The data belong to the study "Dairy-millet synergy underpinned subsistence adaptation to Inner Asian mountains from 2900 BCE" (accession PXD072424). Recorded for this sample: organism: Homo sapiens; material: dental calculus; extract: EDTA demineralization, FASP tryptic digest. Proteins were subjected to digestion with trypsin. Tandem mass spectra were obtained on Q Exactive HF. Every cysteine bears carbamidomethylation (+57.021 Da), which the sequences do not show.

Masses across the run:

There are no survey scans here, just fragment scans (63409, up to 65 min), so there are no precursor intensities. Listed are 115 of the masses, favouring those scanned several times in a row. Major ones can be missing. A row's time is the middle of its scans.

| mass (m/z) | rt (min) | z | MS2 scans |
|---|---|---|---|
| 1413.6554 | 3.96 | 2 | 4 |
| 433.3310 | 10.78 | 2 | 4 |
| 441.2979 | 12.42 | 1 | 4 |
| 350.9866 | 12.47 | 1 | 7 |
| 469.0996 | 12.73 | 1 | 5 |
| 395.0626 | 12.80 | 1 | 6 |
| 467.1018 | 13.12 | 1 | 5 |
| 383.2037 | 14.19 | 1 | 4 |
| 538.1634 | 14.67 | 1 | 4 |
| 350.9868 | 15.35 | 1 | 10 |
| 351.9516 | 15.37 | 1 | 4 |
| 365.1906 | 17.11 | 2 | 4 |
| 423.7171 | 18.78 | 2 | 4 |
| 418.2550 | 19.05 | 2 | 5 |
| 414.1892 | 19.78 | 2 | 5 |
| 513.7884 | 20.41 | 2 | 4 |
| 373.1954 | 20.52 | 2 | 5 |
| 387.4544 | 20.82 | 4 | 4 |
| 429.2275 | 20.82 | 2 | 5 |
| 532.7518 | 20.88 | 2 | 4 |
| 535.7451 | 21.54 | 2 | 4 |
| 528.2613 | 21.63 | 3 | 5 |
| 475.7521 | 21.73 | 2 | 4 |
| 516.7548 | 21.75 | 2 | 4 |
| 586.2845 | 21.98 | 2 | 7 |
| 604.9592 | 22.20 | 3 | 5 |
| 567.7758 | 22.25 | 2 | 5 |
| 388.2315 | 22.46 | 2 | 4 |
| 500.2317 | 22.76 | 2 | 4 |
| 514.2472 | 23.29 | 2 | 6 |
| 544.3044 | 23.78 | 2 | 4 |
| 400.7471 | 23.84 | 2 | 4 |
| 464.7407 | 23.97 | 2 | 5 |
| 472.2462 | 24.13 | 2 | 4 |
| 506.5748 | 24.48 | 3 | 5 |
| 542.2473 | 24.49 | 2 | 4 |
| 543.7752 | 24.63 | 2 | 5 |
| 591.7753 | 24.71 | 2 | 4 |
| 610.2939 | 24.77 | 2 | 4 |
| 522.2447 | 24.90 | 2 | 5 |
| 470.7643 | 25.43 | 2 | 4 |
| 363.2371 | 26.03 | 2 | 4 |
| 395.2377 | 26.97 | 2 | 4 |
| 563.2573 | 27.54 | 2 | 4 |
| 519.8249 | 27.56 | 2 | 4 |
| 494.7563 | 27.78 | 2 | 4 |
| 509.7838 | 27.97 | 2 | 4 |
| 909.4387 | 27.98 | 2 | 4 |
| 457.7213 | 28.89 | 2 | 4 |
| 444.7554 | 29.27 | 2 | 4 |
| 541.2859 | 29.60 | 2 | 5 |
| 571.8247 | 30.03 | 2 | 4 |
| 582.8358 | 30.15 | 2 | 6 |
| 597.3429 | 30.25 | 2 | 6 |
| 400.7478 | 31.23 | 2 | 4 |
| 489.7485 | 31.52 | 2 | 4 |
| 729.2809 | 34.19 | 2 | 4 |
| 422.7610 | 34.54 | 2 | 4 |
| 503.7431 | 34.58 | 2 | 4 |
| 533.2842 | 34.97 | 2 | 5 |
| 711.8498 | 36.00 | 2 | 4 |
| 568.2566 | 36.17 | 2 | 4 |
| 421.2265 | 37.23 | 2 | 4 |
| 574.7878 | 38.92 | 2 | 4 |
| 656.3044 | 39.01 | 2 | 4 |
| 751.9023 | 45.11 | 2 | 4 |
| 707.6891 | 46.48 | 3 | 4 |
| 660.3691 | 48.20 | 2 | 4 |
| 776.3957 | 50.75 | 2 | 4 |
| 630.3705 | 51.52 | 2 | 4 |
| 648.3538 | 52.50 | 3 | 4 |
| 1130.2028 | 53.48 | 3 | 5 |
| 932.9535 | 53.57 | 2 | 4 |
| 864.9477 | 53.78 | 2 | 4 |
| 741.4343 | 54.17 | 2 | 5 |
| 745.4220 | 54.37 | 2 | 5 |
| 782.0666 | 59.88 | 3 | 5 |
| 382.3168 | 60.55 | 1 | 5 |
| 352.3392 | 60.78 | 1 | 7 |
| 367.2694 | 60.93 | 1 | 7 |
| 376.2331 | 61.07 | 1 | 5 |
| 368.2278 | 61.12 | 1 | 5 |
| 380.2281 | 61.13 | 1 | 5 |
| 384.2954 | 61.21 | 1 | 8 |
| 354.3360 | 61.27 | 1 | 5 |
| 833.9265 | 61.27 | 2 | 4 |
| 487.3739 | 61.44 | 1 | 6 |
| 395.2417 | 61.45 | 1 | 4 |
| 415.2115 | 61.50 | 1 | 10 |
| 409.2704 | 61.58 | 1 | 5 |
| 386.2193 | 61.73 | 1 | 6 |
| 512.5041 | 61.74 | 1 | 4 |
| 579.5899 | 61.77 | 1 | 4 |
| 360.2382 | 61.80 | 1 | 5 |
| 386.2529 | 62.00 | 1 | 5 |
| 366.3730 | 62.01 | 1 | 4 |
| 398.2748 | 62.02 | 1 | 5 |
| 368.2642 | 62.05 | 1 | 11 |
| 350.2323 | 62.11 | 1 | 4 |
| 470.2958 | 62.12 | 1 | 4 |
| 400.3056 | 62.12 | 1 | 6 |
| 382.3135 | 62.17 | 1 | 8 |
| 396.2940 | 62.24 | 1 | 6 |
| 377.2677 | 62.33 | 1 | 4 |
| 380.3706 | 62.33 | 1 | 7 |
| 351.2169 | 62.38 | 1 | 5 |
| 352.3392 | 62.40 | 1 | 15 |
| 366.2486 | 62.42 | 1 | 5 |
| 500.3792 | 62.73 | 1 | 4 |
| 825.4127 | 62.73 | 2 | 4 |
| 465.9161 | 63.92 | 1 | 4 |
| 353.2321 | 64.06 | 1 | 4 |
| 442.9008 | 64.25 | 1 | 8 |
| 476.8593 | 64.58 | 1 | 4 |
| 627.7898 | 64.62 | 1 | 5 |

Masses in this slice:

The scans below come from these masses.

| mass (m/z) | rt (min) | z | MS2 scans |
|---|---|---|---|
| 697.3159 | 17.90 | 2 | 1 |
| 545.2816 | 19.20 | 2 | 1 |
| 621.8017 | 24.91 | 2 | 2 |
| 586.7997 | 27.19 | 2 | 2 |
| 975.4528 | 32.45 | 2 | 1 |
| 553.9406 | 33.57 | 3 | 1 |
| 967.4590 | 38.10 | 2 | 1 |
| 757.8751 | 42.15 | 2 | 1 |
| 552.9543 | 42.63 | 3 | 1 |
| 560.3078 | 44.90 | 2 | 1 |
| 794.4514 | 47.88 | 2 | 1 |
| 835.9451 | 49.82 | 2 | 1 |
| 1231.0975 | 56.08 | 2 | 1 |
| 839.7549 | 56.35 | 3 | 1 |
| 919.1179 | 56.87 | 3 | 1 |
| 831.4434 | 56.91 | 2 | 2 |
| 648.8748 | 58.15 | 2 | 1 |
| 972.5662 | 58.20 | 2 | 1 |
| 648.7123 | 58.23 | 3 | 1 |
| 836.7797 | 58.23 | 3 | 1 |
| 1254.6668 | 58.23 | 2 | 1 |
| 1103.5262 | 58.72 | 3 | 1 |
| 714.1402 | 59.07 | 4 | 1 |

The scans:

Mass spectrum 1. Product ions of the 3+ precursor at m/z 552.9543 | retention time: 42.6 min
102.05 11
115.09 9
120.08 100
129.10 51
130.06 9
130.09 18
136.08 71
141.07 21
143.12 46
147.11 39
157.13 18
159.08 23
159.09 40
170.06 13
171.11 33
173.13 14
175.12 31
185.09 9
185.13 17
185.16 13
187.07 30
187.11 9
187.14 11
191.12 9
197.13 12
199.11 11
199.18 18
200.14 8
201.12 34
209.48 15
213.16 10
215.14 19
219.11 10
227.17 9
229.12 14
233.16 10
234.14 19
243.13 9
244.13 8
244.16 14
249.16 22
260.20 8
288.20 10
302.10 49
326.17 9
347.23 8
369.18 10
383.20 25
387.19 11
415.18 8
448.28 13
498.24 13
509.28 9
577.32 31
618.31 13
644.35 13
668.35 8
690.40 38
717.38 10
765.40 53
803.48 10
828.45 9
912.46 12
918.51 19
Interpreted peaks:
ion	m/z
immonium F	120.08
y7	765.40
a2	143.12
b2	171.11
y1	175.12
y7^2	383.20
y4	498.24
y8	912.46
immonium E	102.05
y6	668.35
TAA internal	244.13
Best candidate: GISPTAAFFPAVHEGR (0.90)

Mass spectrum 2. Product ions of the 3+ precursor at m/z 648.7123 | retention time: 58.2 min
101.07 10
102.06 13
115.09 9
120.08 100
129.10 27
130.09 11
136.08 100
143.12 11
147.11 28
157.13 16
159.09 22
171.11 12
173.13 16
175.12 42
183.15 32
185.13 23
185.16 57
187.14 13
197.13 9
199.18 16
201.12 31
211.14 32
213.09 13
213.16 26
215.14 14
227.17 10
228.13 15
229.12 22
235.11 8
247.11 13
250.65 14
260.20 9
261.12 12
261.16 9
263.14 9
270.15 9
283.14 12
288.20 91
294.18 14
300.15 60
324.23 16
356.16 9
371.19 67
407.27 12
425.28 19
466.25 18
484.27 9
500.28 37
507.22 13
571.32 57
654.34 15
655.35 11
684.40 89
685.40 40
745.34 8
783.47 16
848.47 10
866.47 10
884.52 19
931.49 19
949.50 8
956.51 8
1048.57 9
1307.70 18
Interpreted peaks:
ion	m/z
immonium Y	136.08
y2	288.20
y6	684.40
y5	571.32
a2	185.16
y1	175.12
y4	500.28
b2	213.16
y8	884.52
PLLT internal	425.28
y11	1307.70
IPL internal	324.23
y7	783.47
y4^2	250.65
Best candidate: VIPLLTPYYTVIAPDLR (0.99)

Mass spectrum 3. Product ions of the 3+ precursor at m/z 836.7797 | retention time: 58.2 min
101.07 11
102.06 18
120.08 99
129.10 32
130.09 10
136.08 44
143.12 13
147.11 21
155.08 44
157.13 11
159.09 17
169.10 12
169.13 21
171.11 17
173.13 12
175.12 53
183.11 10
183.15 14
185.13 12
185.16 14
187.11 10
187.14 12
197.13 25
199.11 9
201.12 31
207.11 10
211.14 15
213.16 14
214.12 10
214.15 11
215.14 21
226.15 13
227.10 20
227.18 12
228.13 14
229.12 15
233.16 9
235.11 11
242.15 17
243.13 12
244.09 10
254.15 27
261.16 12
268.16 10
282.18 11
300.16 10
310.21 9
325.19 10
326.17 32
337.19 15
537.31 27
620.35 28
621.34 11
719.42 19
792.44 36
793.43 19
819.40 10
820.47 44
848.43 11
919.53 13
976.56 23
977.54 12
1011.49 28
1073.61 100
Interpreted peaks:
ion	m/z
y10	1073.61
immonium F	120.08
y1	175.12
PG internal	155.08
immonium Y	136.08
y7	820.47
PVE internal	326.17
VT internal	201.12
b9	1011.49
y5	620.35
y10^2	537.31
VPG internal	254.15
PV internal	197.13
y9	976.56
PV-28 internal	169.13
y6	719.42
immonium E	102.06
b3	242.15
GL internal	171.11
VE internal	229.12
GL-28 internal	143.12
y8	919.53
VT-28 internal	173.13
LF internal	261.16
LA internal	185.13
LA-28 internal	157.13
a2	101.07
a3	214.15
b8	848.43
VT-18 internal	183.11
LF-28 internal	233.16
Best candidate: AGLFLAM(+15.99)QYPVEVPGVTVANFLR (0.90)

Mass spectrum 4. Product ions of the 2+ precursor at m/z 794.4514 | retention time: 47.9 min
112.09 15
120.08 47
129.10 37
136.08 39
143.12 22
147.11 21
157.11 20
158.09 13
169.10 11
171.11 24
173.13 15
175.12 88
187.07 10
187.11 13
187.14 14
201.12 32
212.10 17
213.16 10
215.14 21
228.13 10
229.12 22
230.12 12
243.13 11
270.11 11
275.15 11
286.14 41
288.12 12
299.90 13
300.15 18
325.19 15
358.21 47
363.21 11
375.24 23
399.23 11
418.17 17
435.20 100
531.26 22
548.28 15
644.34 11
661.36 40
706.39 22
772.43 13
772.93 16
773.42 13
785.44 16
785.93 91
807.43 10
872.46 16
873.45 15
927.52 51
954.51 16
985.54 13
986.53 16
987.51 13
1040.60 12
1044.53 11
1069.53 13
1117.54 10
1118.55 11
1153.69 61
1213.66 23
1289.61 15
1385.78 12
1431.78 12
Interpreted peaks:
ion	m/z
b3	435.20
p-17^2	785.93
y1	175.12
y10	1153.69
y8	927.52
y3-17	358.21
b5	661.36
immonium Y	136.08
TV internal	201.12
b10	1213.66
y3	375.24
DL internal	229.12
b4-17	531.26
y1-18	157.11
PN internal	212.10
b3-17	418.17
b7	872.46
p-18^2	785.44
TV-28 internal	173.13
immonium R-17	112.09
b4	548.28
IPN internal	325.19
y1-17	158.09
b8	985.54
y12	1431.78
y9	1040.60
b5-17	644.34
LV internal	213.16
NL internal	228.13
Best candidate: RYDLIPNLVETVR (0.99)

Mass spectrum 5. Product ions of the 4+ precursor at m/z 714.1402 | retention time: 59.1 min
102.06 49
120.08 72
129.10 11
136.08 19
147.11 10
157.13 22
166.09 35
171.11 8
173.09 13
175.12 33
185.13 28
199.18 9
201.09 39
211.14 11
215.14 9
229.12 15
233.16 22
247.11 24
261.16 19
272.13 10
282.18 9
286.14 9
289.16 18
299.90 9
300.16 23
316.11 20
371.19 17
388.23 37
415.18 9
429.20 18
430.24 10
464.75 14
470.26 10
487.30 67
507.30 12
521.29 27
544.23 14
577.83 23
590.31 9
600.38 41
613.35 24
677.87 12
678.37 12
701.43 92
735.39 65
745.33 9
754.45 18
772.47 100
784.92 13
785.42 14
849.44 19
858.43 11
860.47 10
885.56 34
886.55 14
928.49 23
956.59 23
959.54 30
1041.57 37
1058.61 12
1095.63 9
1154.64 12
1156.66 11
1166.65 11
Interpreted peaks:
ion	m/z
y7	772.47
y6	701.43
y4	487.30
b14^2	735.39
immonium E	102.06
y5	600.38
AE internal	201.09
b10	1041.57
y3	388.23
y8	885.56
y1	175.12
LA internal	185.13
b10^2	521.29
b12^2	613.35
b2	247.11
b11^2	577.83
VEA internal	300.16
y9	956.59
b9	928.49
LA-28 internal	157.13
AED internal	316.11
b16^2	849.44
IAED internal	429.20
y2	289.16
y7-18	754.45
VE internal	229.12
b9^2	464.75
b15^2 iso1	785.42
b15^2	784.92
AT internal	173.09
b13^2 iso1	678.37
b13^2	677.87
PL internal	211.14
PLA internal	282.18
TL internal	215.14
AEDV internal	415.18
Best candidate: VM(+15.99)QSGKPLAIIAEDVEAEALATLVVNR (0.99)

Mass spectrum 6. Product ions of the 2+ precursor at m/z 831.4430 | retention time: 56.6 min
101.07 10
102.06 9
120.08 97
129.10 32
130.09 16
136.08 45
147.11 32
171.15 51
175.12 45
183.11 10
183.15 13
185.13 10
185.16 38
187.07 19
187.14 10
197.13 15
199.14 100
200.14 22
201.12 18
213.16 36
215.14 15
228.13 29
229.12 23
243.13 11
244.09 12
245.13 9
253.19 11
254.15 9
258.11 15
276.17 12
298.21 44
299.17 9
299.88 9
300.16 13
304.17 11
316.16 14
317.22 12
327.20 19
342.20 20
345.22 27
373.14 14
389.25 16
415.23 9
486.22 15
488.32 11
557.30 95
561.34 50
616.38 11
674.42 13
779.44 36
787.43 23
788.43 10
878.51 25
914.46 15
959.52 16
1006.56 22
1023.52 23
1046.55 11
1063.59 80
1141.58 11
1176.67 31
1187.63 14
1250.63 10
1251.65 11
Interpreted peaks:
ion	m/z
y9	1063.59
immonium Y	136.08
y1	175.12
y6	779.44
y10	1176.67
y7	878.51
b2	229.12
y8	1006.56
a2	201.12
y3	389.25
AGE internal	258.11
b5	486.22
DAGE internal	373.14
b3	300.16
y2	276.17
DAG internal	244.09
y5	616.38
y9-17	1046.55
y4	488.32
immonium Q	101.07
immonium E	102.06
LGQ internal	299.17
Best candidate: LDAGELGQVYQVLTR (0.99)

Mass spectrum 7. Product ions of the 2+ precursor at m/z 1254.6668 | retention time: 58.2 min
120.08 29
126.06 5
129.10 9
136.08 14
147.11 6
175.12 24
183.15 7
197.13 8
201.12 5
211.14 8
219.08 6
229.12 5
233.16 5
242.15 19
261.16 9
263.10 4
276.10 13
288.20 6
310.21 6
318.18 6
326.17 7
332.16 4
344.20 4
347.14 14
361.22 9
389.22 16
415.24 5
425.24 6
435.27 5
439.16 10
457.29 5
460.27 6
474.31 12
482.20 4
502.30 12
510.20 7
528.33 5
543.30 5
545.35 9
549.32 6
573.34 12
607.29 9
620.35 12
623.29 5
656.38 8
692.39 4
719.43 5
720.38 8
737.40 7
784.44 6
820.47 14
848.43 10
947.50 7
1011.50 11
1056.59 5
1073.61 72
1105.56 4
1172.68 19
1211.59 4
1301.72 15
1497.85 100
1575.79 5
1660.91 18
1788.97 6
The same neutral mass as scan 3, at another charge and at about the same time. Shared peaks include scan 3's b3, b8, b9, y1, y5, y7 and y10.
Interpreted peaks:
ion	m/z
y14	1497.85
y10	1073.61
immonium F	120.08
y1	175.12
y11	1172.68
b3	242.15
y15	1660.91
b4	389.22
y12	1301.72
immonium Y	136.08
y7	820.47
AM(+15.99)Q internal	347.14
M(+15.99)Q internal	276.10
b6	573.34
b5	502.30
a5	474.31
y5	620.35
b9	1011.50
M(+15.99)QY internal	439.16
b8	848.43
a4	361.22
a6	545.35
LF internal	261.16
b7	720.38
b7-64	656.38
PV internal	197.13
b9-64	947.50
AM(+15.99)QY internal	510.20
PVE internal	326.17
b8-64	784.44
y2	288.20
y16	1788.97
GLF internal	318.18
AM(+15.99) internal	219.08
PVEV internal	425.24
y4	549.32
LF-28 internal	233.16
VT internal	201.12
y3	435.27
y10-17	1056.59
VE internal	229.12
y13-17^2	692.39
Best candidate: AGLFLAM(+15.99)QYPVEVPGVTVANFLR (0.99)

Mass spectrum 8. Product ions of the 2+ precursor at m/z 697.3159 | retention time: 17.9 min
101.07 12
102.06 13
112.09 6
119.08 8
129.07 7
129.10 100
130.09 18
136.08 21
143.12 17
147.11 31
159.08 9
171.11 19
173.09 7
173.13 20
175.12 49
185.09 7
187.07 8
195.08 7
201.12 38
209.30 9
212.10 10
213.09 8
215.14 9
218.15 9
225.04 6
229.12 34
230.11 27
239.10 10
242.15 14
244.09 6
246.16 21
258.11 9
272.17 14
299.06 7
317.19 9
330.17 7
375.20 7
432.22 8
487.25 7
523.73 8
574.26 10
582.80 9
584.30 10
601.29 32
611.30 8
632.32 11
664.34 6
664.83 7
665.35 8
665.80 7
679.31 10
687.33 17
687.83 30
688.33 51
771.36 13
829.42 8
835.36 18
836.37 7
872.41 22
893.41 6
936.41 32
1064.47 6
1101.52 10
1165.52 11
Interpreted peaks:
ion	m/z
y6	688.33
y1	175.12
a2	201.12
b2	229.12
y8	936.41
y5	601.29
y8-64	872.41
y2	246.16
y7	835.36
y7-64	771.36
immonium E	102.06
immonium Q	101.07
y10	1165.52
y10-64	1101.52
y10-18^2	574.26
y9-18^2	523.73
b3	330.17
y3	375.20
y9	1064.47
immonium R-17	112.09
Best candidate: VETQTM(+15.99)SPEEAR (0.99)

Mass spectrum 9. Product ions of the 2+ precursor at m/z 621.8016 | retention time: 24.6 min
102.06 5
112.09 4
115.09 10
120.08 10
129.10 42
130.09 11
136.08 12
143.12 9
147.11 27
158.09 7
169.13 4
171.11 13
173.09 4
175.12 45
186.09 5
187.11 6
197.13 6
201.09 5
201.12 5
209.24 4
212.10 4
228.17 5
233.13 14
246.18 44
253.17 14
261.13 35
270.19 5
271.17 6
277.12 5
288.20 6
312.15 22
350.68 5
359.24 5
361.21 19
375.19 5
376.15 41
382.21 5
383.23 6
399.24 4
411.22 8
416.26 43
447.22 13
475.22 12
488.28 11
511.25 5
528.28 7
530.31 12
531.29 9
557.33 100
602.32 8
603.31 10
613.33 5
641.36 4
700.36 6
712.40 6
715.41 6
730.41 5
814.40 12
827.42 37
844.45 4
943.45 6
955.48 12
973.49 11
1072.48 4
Interpreted peaks:
ion	m/z
y1	175.12
b2	171.11
y8	814.40
y4	488.28
y5	603.31
a2	143.12
y1-17	158.09
y6	700.36
y9	943.45
immonium E	102.06
y3	375.19
y6^2	350.68
y10	1072.48
immonium R-17	112.09
Best candidate: VAEEGGPDLAER (0.99)

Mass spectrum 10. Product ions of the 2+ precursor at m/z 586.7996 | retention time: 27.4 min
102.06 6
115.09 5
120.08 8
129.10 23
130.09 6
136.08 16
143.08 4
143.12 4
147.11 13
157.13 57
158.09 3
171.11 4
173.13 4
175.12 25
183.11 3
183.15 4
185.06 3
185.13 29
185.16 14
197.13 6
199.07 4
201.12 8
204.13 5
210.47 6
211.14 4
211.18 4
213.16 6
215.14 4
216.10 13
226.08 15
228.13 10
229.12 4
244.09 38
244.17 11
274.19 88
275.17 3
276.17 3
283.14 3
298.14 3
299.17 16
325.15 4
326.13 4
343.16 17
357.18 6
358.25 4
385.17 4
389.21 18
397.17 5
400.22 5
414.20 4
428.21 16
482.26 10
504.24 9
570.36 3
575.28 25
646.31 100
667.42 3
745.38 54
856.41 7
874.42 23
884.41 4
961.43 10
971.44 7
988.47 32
Interpreted peaks:
ion	m/z
y6	646.31
y2	274.19
a2	157.13
y7	745.38
NE internal	244.09
y9	988.47
b2	185.13
y5	575.28
y1	175.12
y8	874.42
y3	389.21
NEV internal	343.16
b3	299.17
b4	428.21
NE-18 internal	226.08
NE-28 internal	216.10
LN internal	228.13
y4	504.24
EV-28 internal	201.12
y8-18	856.41
y9-17	971.44
immonium E	102.06
LNE internal	357.18
a4	400.22
AA-28 internal	115.09
VA internal	171.11
VA-28 internal	143.12
NEV-18 internal	325.15
AA internal	143.08
EV internal	229.12
NEVA internal	414.20
y1-17	158.09
Best candidate: ALNEVAADDVR (0.99)

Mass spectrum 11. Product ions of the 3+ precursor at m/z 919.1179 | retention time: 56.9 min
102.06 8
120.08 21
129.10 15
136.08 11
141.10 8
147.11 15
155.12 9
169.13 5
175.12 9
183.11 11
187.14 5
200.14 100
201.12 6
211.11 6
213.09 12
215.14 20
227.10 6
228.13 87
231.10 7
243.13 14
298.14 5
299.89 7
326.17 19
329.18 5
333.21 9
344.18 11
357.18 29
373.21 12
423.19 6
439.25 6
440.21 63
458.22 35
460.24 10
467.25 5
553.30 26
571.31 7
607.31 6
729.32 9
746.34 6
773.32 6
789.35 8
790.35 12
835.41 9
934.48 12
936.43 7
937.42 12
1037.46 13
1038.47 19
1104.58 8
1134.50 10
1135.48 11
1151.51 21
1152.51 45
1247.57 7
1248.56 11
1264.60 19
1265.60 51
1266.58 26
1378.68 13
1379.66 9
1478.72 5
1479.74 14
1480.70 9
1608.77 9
Interpreted peaks:
ion	m/z
immonium F	120.08
a2	215.14
y1-18	129.10
y1	147.11
b2	243.13
y8	934.48
y3	373.21
y4	460.24
y14	1608.77
y7	835.41
immonium E	102.06
y10	1104.58
y5	607.31
Best candidate: IEDGFSLKEQLQ(+0.98)DM(+15.99)GLVDLFSPEK (0.65); IEDGFSLKEQ(+0.98)LQDM(+15.99)GLVDLFSPEK (0.10); IEDGFSLKEQLQDM(+15.99)GLVDLFSPEK isolated at M+1 (0.05)

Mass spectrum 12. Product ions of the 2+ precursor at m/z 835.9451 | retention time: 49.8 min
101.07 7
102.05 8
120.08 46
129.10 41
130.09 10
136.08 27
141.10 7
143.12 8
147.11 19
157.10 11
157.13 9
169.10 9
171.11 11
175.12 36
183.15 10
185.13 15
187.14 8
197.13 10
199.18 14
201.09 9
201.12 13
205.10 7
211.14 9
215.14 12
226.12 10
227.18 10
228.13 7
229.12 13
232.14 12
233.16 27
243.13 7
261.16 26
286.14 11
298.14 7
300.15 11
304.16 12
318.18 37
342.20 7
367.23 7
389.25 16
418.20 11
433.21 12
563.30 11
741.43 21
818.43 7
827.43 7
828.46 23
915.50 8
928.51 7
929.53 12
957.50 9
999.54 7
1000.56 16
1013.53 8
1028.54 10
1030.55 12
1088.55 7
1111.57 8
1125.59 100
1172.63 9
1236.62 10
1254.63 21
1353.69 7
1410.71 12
Interpreted peaks:
ion	m/z
y11	1125.59
immonium F	120.08
GV-28 internal	129.10
b3	318.18
y1	175.12
a2	233.16
b2	261.16
y8	828.46
y7	741.43
y12	1254.63
LL-28 internal	199.18
VE-28 internal	201.12
VE internal	229.12
y14	1410.71
FGV internal	304.16
FGVE internal	433.21
y2	232.14
y11^2	563.30
GV internal	157.10
y4	418.20
LGE internal	300.15
GVE internal	286.14
LG internal	171.11
y12-18	1236.62
PL-28 internal	183.15
LL internal	227.18
y10	1028.54
y9	957.50
PA internal	169.10
AE internal	201.09
PL internal	211.14
LG-28 internal	143.12
immonium E	102.05
FG internal	205.10
PA-28 internal	141.10
p-17^2	827.43
y13	1353.69
EPA internal	298.14
Best candidate: IFGVEPAESPLLGEGR (0.99)

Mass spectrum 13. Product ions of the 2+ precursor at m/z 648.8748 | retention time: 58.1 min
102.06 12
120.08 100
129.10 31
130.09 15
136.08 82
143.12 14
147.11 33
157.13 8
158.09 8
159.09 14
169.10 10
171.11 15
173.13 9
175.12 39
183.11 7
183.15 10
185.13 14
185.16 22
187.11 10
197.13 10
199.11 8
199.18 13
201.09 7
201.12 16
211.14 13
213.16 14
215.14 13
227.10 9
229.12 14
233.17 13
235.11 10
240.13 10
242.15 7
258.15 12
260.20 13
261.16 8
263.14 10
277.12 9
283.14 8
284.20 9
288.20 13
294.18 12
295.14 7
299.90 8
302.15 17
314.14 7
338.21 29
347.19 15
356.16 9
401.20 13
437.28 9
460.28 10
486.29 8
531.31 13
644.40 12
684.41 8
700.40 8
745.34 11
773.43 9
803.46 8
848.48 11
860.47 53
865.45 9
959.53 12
Interpreted peaks:
ion	m/z
y8	860.47
y1	147.11
y1-18	129.10
b3	338.21
y3	347.19
y1-17	130.09
SELA internal	401.20
y5	531.31
y9	959.53
immonium E	102.06
y2-18	258.15
y6	644.40
a2	197.13
y4	460.28
y7	773.43
b4	437.28
Best candidate: (-17.03)-QILVSELALAEK (0.99)

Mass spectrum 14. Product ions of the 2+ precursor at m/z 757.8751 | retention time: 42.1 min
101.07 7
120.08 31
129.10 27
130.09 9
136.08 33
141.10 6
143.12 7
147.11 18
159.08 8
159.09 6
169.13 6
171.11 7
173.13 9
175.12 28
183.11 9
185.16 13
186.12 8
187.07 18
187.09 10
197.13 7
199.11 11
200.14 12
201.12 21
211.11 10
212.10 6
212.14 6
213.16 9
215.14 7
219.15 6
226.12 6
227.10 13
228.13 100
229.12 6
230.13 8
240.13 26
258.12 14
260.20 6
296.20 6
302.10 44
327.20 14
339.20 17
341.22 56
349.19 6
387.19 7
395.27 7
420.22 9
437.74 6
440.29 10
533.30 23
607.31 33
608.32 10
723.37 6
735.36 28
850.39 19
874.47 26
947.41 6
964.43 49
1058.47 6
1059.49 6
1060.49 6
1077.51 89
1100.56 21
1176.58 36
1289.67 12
Interpreted peaks:
ion	m/z
b3	302.10
y5	607.31
immonium F	120.08
y1-18	129.10
y8	874.47
y10	1100.56
y1	147.11
b2	187.07
y1-17	130.09
a2	159.08
y8^2	437.74
Best candidate: GEDIPEPGIPESFK (0.80)

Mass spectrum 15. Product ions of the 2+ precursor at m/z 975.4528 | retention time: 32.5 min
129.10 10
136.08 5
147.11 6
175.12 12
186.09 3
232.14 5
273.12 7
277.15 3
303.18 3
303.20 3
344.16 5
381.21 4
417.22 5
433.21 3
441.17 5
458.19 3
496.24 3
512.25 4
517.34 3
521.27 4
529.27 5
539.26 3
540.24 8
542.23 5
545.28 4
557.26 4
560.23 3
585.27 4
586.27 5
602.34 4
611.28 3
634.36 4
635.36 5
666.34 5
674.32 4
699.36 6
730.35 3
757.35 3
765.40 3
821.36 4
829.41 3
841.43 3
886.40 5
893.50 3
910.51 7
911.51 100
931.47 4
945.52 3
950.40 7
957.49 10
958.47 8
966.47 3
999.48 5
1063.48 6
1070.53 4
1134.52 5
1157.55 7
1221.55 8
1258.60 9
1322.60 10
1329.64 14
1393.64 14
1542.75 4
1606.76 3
Interpreted peaks:
ion	m/z
y13-64	1329.64
y13	1393.64
y1	175.12
y12	1322.60
y12-64	1258.60
b7-17	540.24
y11	1221.55
b3	273.12
y11-64	1157.55
y8	950.40
y9	1063.48
y10	1134.52
y4	417.22
b4	344.16
y8-64	886.40
y2	232.14
b6-17	441.17
y9-64	999.48
y5	545.28
b7	557.26
y16-64	1542.75
y7	821.36
y6	674.32
y16	1606.76
y7-64	757.35
y3	303.18
AGG internal	186.09
y11^2	611.28
b7-18	539.26
b6	458.19
Best candidate: ASNAGGVATSALEM(+15.99)EQNAGR (0.99)

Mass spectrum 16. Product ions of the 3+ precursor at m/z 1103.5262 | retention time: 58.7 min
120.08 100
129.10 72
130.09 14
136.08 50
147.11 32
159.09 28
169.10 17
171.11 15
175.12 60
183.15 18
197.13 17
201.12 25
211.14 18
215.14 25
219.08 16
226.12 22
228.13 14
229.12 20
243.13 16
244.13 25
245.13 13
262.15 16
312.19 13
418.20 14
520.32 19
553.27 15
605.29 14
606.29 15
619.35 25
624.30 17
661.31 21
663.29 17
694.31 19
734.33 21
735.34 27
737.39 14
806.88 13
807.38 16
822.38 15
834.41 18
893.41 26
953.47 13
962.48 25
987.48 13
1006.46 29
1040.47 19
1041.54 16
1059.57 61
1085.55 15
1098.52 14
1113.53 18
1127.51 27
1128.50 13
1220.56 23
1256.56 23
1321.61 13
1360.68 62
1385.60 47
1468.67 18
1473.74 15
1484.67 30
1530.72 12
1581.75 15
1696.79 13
Interpreted peaks:
ion	m/z
immonium F	120.08
y1	175.12
immonium Y	136.08
y11	1385.60
y12	1484.67
b10	1006.46
b7	735.34
y9	1127.51
y7	893.41
DK internal	244.13
EV-28 internal	201.12
b18^2	962.48
y10	1256.56
b12	1220.56
b13^2	661.31
EV internal	229.12
y5	694.31
y8	1040.47
b8	834.41
b14	1468.67
y13^2 iso1	807.38
b6	606.29
b15	1581.75
y6	822.38
b11^2	553.27
y3	418.20
b16	1696.79
y13^2	806.88
b13	1321.61
b18-18^2	953.47
Best candidate: RGATGYEVGDVDTFIDKVEESFAQFENER (0.90)

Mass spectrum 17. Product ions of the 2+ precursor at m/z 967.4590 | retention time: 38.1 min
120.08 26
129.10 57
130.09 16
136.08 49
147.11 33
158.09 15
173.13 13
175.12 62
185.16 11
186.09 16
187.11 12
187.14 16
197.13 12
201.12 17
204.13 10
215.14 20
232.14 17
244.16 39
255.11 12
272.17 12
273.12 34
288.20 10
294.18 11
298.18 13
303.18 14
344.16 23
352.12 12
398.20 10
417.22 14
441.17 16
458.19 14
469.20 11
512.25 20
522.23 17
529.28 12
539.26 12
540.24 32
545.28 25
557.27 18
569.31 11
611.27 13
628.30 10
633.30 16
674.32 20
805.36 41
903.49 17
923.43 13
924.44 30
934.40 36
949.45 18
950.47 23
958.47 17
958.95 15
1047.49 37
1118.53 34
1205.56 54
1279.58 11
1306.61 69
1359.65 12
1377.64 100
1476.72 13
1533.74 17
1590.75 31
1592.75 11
Relative to scan 15, the neutral mass is about 15.99 Da lighter. The peaks in common include that scan's b4, b7, y1, y2, y3, y4, y5 and y6. Moved by the same mass: scan 15's y7 to 805.36, y8 to 934.40, y9 to 1047.49, y10 to 1118.53, y11 to 1205.56.
Interpreted peaks:
ion	m/z
y13	1377.64
y12	1306.61
y1	175.12
y11	1205.56
y7	805.36
y9	1047.49
y8	934.40
b3	273.12
y10	1118.53
b7-17	540.24
y16	1590.75
y5	545.28
b4	344.16
y6	674.32
b7	557.27
y2	232.14
y15	1533.74
NA internal	186.09
y1-17	158.09
y4	417.22
y3	303.18
b8-17	611.27
y19-17^2	923.43
y14	1476.72
b3-18	255.11
a7	529.28
b7-18	539.26
b8	628.30
Best candidate: ASNAGGVATSALEMEQNAGR (0.99)

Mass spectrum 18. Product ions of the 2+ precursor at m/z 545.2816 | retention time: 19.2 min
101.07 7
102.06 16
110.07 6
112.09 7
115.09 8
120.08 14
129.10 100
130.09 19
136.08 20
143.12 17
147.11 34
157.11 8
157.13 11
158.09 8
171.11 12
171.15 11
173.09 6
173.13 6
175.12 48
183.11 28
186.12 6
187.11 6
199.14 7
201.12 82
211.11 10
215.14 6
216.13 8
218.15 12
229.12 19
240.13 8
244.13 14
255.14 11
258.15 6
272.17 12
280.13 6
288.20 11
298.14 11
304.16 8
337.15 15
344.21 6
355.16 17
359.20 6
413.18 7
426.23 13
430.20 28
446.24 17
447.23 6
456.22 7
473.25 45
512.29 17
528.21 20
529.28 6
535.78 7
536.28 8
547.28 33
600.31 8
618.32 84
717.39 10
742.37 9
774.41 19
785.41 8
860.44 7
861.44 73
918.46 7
Interpreted peaks:
ion	m/z
y6	618.32
a2	201.12
y9	861.44
y1	175.12
y5	547.28
b2	229.12
y8	774.41
y4	446.24
VA-28 internal	143.12
b4-18	355.16
a1	102.06
VSG internal	244.13
VA internal	171.11
y2	272.17
y2-17	255.14
b3-18	298.14
b2-18	211.11
y7	717.39
y1-18	157.11
y1-17	158.09
y6-18	600.31
immonium R-17	112.09
VS internal	187.11
y3	359.20
AT internal	173.09
Best candidate: EVSGVATSSPR (0.99)

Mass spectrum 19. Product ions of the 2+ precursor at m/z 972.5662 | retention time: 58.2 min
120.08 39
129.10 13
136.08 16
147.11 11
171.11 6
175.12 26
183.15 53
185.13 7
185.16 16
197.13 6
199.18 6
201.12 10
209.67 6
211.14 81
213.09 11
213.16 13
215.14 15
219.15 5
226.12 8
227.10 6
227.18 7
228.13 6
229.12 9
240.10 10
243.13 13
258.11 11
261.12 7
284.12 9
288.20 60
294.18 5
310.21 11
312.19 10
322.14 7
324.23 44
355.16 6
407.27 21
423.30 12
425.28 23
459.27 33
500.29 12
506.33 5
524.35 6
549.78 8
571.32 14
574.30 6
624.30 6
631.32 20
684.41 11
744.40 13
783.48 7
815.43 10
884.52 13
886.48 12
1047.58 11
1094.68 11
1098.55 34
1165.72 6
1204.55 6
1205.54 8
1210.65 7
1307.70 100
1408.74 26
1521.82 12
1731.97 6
Same neutral mass as scan 2, at another charge and at about the same time. Shared peaks include scan 2's y1, y2, y4, y5, y6, y7, y8 and y11.
Interpreted peaks:
ion	m/z
y11	1307.70
y2	288.20
IPL internal	324.23
y1	175.12
y12	1408.74
PLLT internal	425.28
a2	185.16
immonium Y	136.08
y5	571.32
b2	213.16
y8	884.52
b4	423.30
y4	500.29
y13	1521.82
y6	684.41
y9	1047.58
b3	310.21
LTP internal	312.19
APD internal	284.12
y10	1210.65
y7	783.48
y15	1731.97
PYYTV internal	624.30
LTP-18 internal	294.18
Best candidate: VIPLLTPYYTVIAPDLR (0.99)

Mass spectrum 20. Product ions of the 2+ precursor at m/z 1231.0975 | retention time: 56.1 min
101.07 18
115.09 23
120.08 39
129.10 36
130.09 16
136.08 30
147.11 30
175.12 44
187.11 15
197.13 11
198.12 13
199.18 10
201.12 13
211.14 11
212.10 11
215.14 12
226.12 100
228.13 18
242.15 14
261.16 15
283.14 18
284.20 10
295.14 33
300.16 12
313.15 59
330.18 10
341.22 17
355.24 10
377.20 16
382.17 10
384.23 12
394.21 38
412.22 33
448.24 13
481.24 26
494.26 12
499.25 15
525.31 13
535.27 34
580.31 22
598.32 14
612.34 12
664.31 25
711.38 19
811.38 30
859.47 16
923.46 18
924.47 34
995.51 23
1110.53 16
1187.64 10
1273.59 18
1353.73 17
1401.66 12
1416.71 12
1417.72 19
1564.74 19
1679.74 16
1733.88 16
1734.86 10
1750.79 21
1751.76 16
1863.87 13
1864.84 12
Interpreted peaks: no assignments
Best candidate: no reliable match

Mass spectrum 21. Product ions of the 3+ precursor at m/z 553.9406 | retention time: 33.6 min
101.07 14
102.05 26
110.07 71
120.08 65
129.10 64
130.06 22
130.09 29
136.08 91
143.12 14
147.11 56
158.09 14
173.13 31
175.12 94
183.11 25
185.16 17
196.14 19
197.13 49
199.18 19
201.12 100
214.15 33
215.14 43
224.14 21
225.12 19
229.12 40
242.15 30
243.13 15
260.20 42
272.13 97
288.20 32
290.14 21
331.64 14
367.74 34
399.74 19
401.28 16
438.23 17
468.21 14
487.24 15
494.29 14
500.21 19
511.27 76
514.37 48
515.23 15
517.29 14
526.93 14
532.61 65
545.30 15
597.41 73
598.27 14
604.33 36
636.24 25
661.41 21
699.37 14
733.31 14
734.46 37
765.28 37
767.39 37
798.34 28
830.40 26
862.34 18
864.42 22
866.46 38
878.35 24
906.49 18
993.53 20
Interpreted peaks:
ion	m/z
b2	272.13
y1	175.12
y5-64	597.41
immonium H	110.07
p-64^3	532.61
y4	514.37
y6-64	734.46
y6-64^2	367.74
y2	288.20
immonium E	102.05
y5	661.41
y6^2	399.74
b8^2	500.21
b7	862.34
y3	401.28
b4	515.23
a4	487.24
y1-17	158.09
b5^2	331.64
b5-64	598.27
b6	733.31
Best candidate: RDGWM(+15.99)AEHM(+15.99)LILR (0.99)

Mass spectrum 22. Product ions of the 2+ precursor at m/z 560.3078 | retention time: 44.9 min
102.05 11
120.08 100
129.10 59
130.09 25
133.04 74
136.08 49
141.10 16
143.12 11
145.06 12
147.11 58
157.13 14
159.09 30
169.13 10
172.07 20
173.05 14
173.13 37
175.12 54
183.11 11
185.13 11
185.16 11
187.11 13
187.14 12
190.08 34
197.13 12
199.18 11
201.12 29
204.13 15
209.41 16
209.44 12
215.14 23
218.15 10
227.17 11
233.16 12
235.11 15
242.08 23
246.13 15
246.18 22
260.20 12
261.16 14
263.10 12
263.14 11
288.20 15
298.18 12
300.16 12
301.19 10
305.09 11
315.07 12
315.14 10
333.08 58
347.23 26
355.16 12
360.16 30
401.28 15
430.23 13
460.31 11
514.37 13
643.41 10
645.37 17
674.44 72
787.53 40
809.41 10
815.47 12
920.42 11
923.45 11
Interpreted peaks:
ion	m/z
immonium C(cam)	133.04
y6	674.44
y1-18	129.10
y1	147.11
b3	333.08
y7	787.53
y3	347.23
y1-17	130.09
y2	246.18
b2	173.05
b3-18	315.07
a2	145.06
a3	305.09
y4	460.31
Best candidate: DGCLLTITVK (0.98)

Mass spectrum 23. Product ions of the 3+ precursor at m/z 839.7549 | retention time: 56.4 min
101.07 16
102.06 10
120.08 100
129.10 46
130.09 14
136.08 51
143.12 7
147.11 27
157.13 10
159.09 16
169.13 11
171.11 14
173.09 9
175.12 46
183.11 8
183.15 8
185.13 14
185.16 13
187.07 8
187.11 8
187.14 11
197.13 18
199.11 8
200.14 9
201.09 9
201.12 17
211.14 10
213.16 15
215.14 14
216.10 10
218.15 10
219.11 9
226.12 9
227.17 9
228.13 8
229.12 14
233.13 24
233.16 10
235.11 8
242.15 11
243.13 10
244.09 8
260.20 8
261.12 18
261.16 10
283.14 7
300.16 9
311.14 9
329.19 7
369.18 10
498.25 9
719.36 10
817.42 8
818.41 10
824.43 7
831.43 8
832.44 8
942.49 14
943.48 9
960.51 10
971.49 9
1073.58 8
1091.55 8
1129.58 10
Interpreted peaks:
ion	m/z
immonium F	120.08
y1	175.12
a1	101.07
immonium W	159.09
LGA internal	242.15
b2	216.10
b4-17	369.18
immonium E	102.06
y4	498.25
IGE internal	300.16
y8	971.49
y7	824.43
b3	329.19
Best candidate: QSLGAWTAAEQGAGFAFNVIGEHR (0.40)

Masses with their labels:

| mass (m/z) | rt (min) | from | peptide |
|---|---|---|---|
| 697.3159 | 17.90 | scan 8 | VETQTM(+15.99)SPEEAR |
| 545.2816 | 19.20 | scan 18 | EVSGVATSSPR |
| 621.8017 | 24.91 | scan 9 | VAEEGGPDLAER |
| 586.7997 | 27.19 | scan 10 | ALNEVAADDVR |
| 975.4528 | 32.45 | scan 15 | ASNAGGVATSALEM(+15.99)EQNAGR |
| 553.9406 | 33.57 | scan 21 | RDGWM(+15.99)AEHM(+15.99)LILR |
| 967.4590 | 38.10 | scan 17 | ASNAGGVATSALEMEQNAGR |
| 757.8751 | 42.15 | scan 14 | GEDIPEPGIPESFK (uncertain) |
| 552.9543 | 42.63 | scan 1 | GISPTAAFFPAVHEGR |
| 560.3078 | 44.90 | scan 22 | DGCLLTITVK |
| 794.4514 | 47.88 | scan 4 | RYDLIPNLVETVR |
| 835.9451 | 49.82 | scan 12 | IFGVEPAESPLLGEGR |
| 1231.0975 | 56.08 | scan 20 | unknown |
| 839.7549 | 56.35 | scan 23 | QSLGAWTAAEQGAGFAFNVIGEHR (only a guess) |
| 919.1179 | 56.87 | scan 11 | IEDGFSLKEQLQ(+0.98)DM(+15.99)GLVDLFSPEK (modification uncertain) |
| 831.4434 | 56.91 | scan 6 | LDAGELGQVYQVLTR |
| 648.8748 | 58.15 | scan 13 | (-17.03)-QILVSELALAEK |
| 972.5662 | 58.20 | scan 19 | VIPLLTPYYTVIAPDLR |
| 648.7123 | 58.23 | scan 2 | VIPLLTPYYTVIAPDLR |
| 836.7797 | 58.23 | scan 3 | AGLFLAM(+15.99)QYPVEVPGVTVANFLR |
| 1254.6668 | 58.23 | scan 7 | AGLFLAM(+15.99)QYPVEVPGVTVANFLR |
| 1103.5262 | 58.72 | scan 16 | RGATGYEVGDVDTFIDKVEESFAQFENER |
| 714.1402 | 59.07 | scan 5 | VM(+15.99)QSGKPLAIIAEDVEAEALATLVVNR |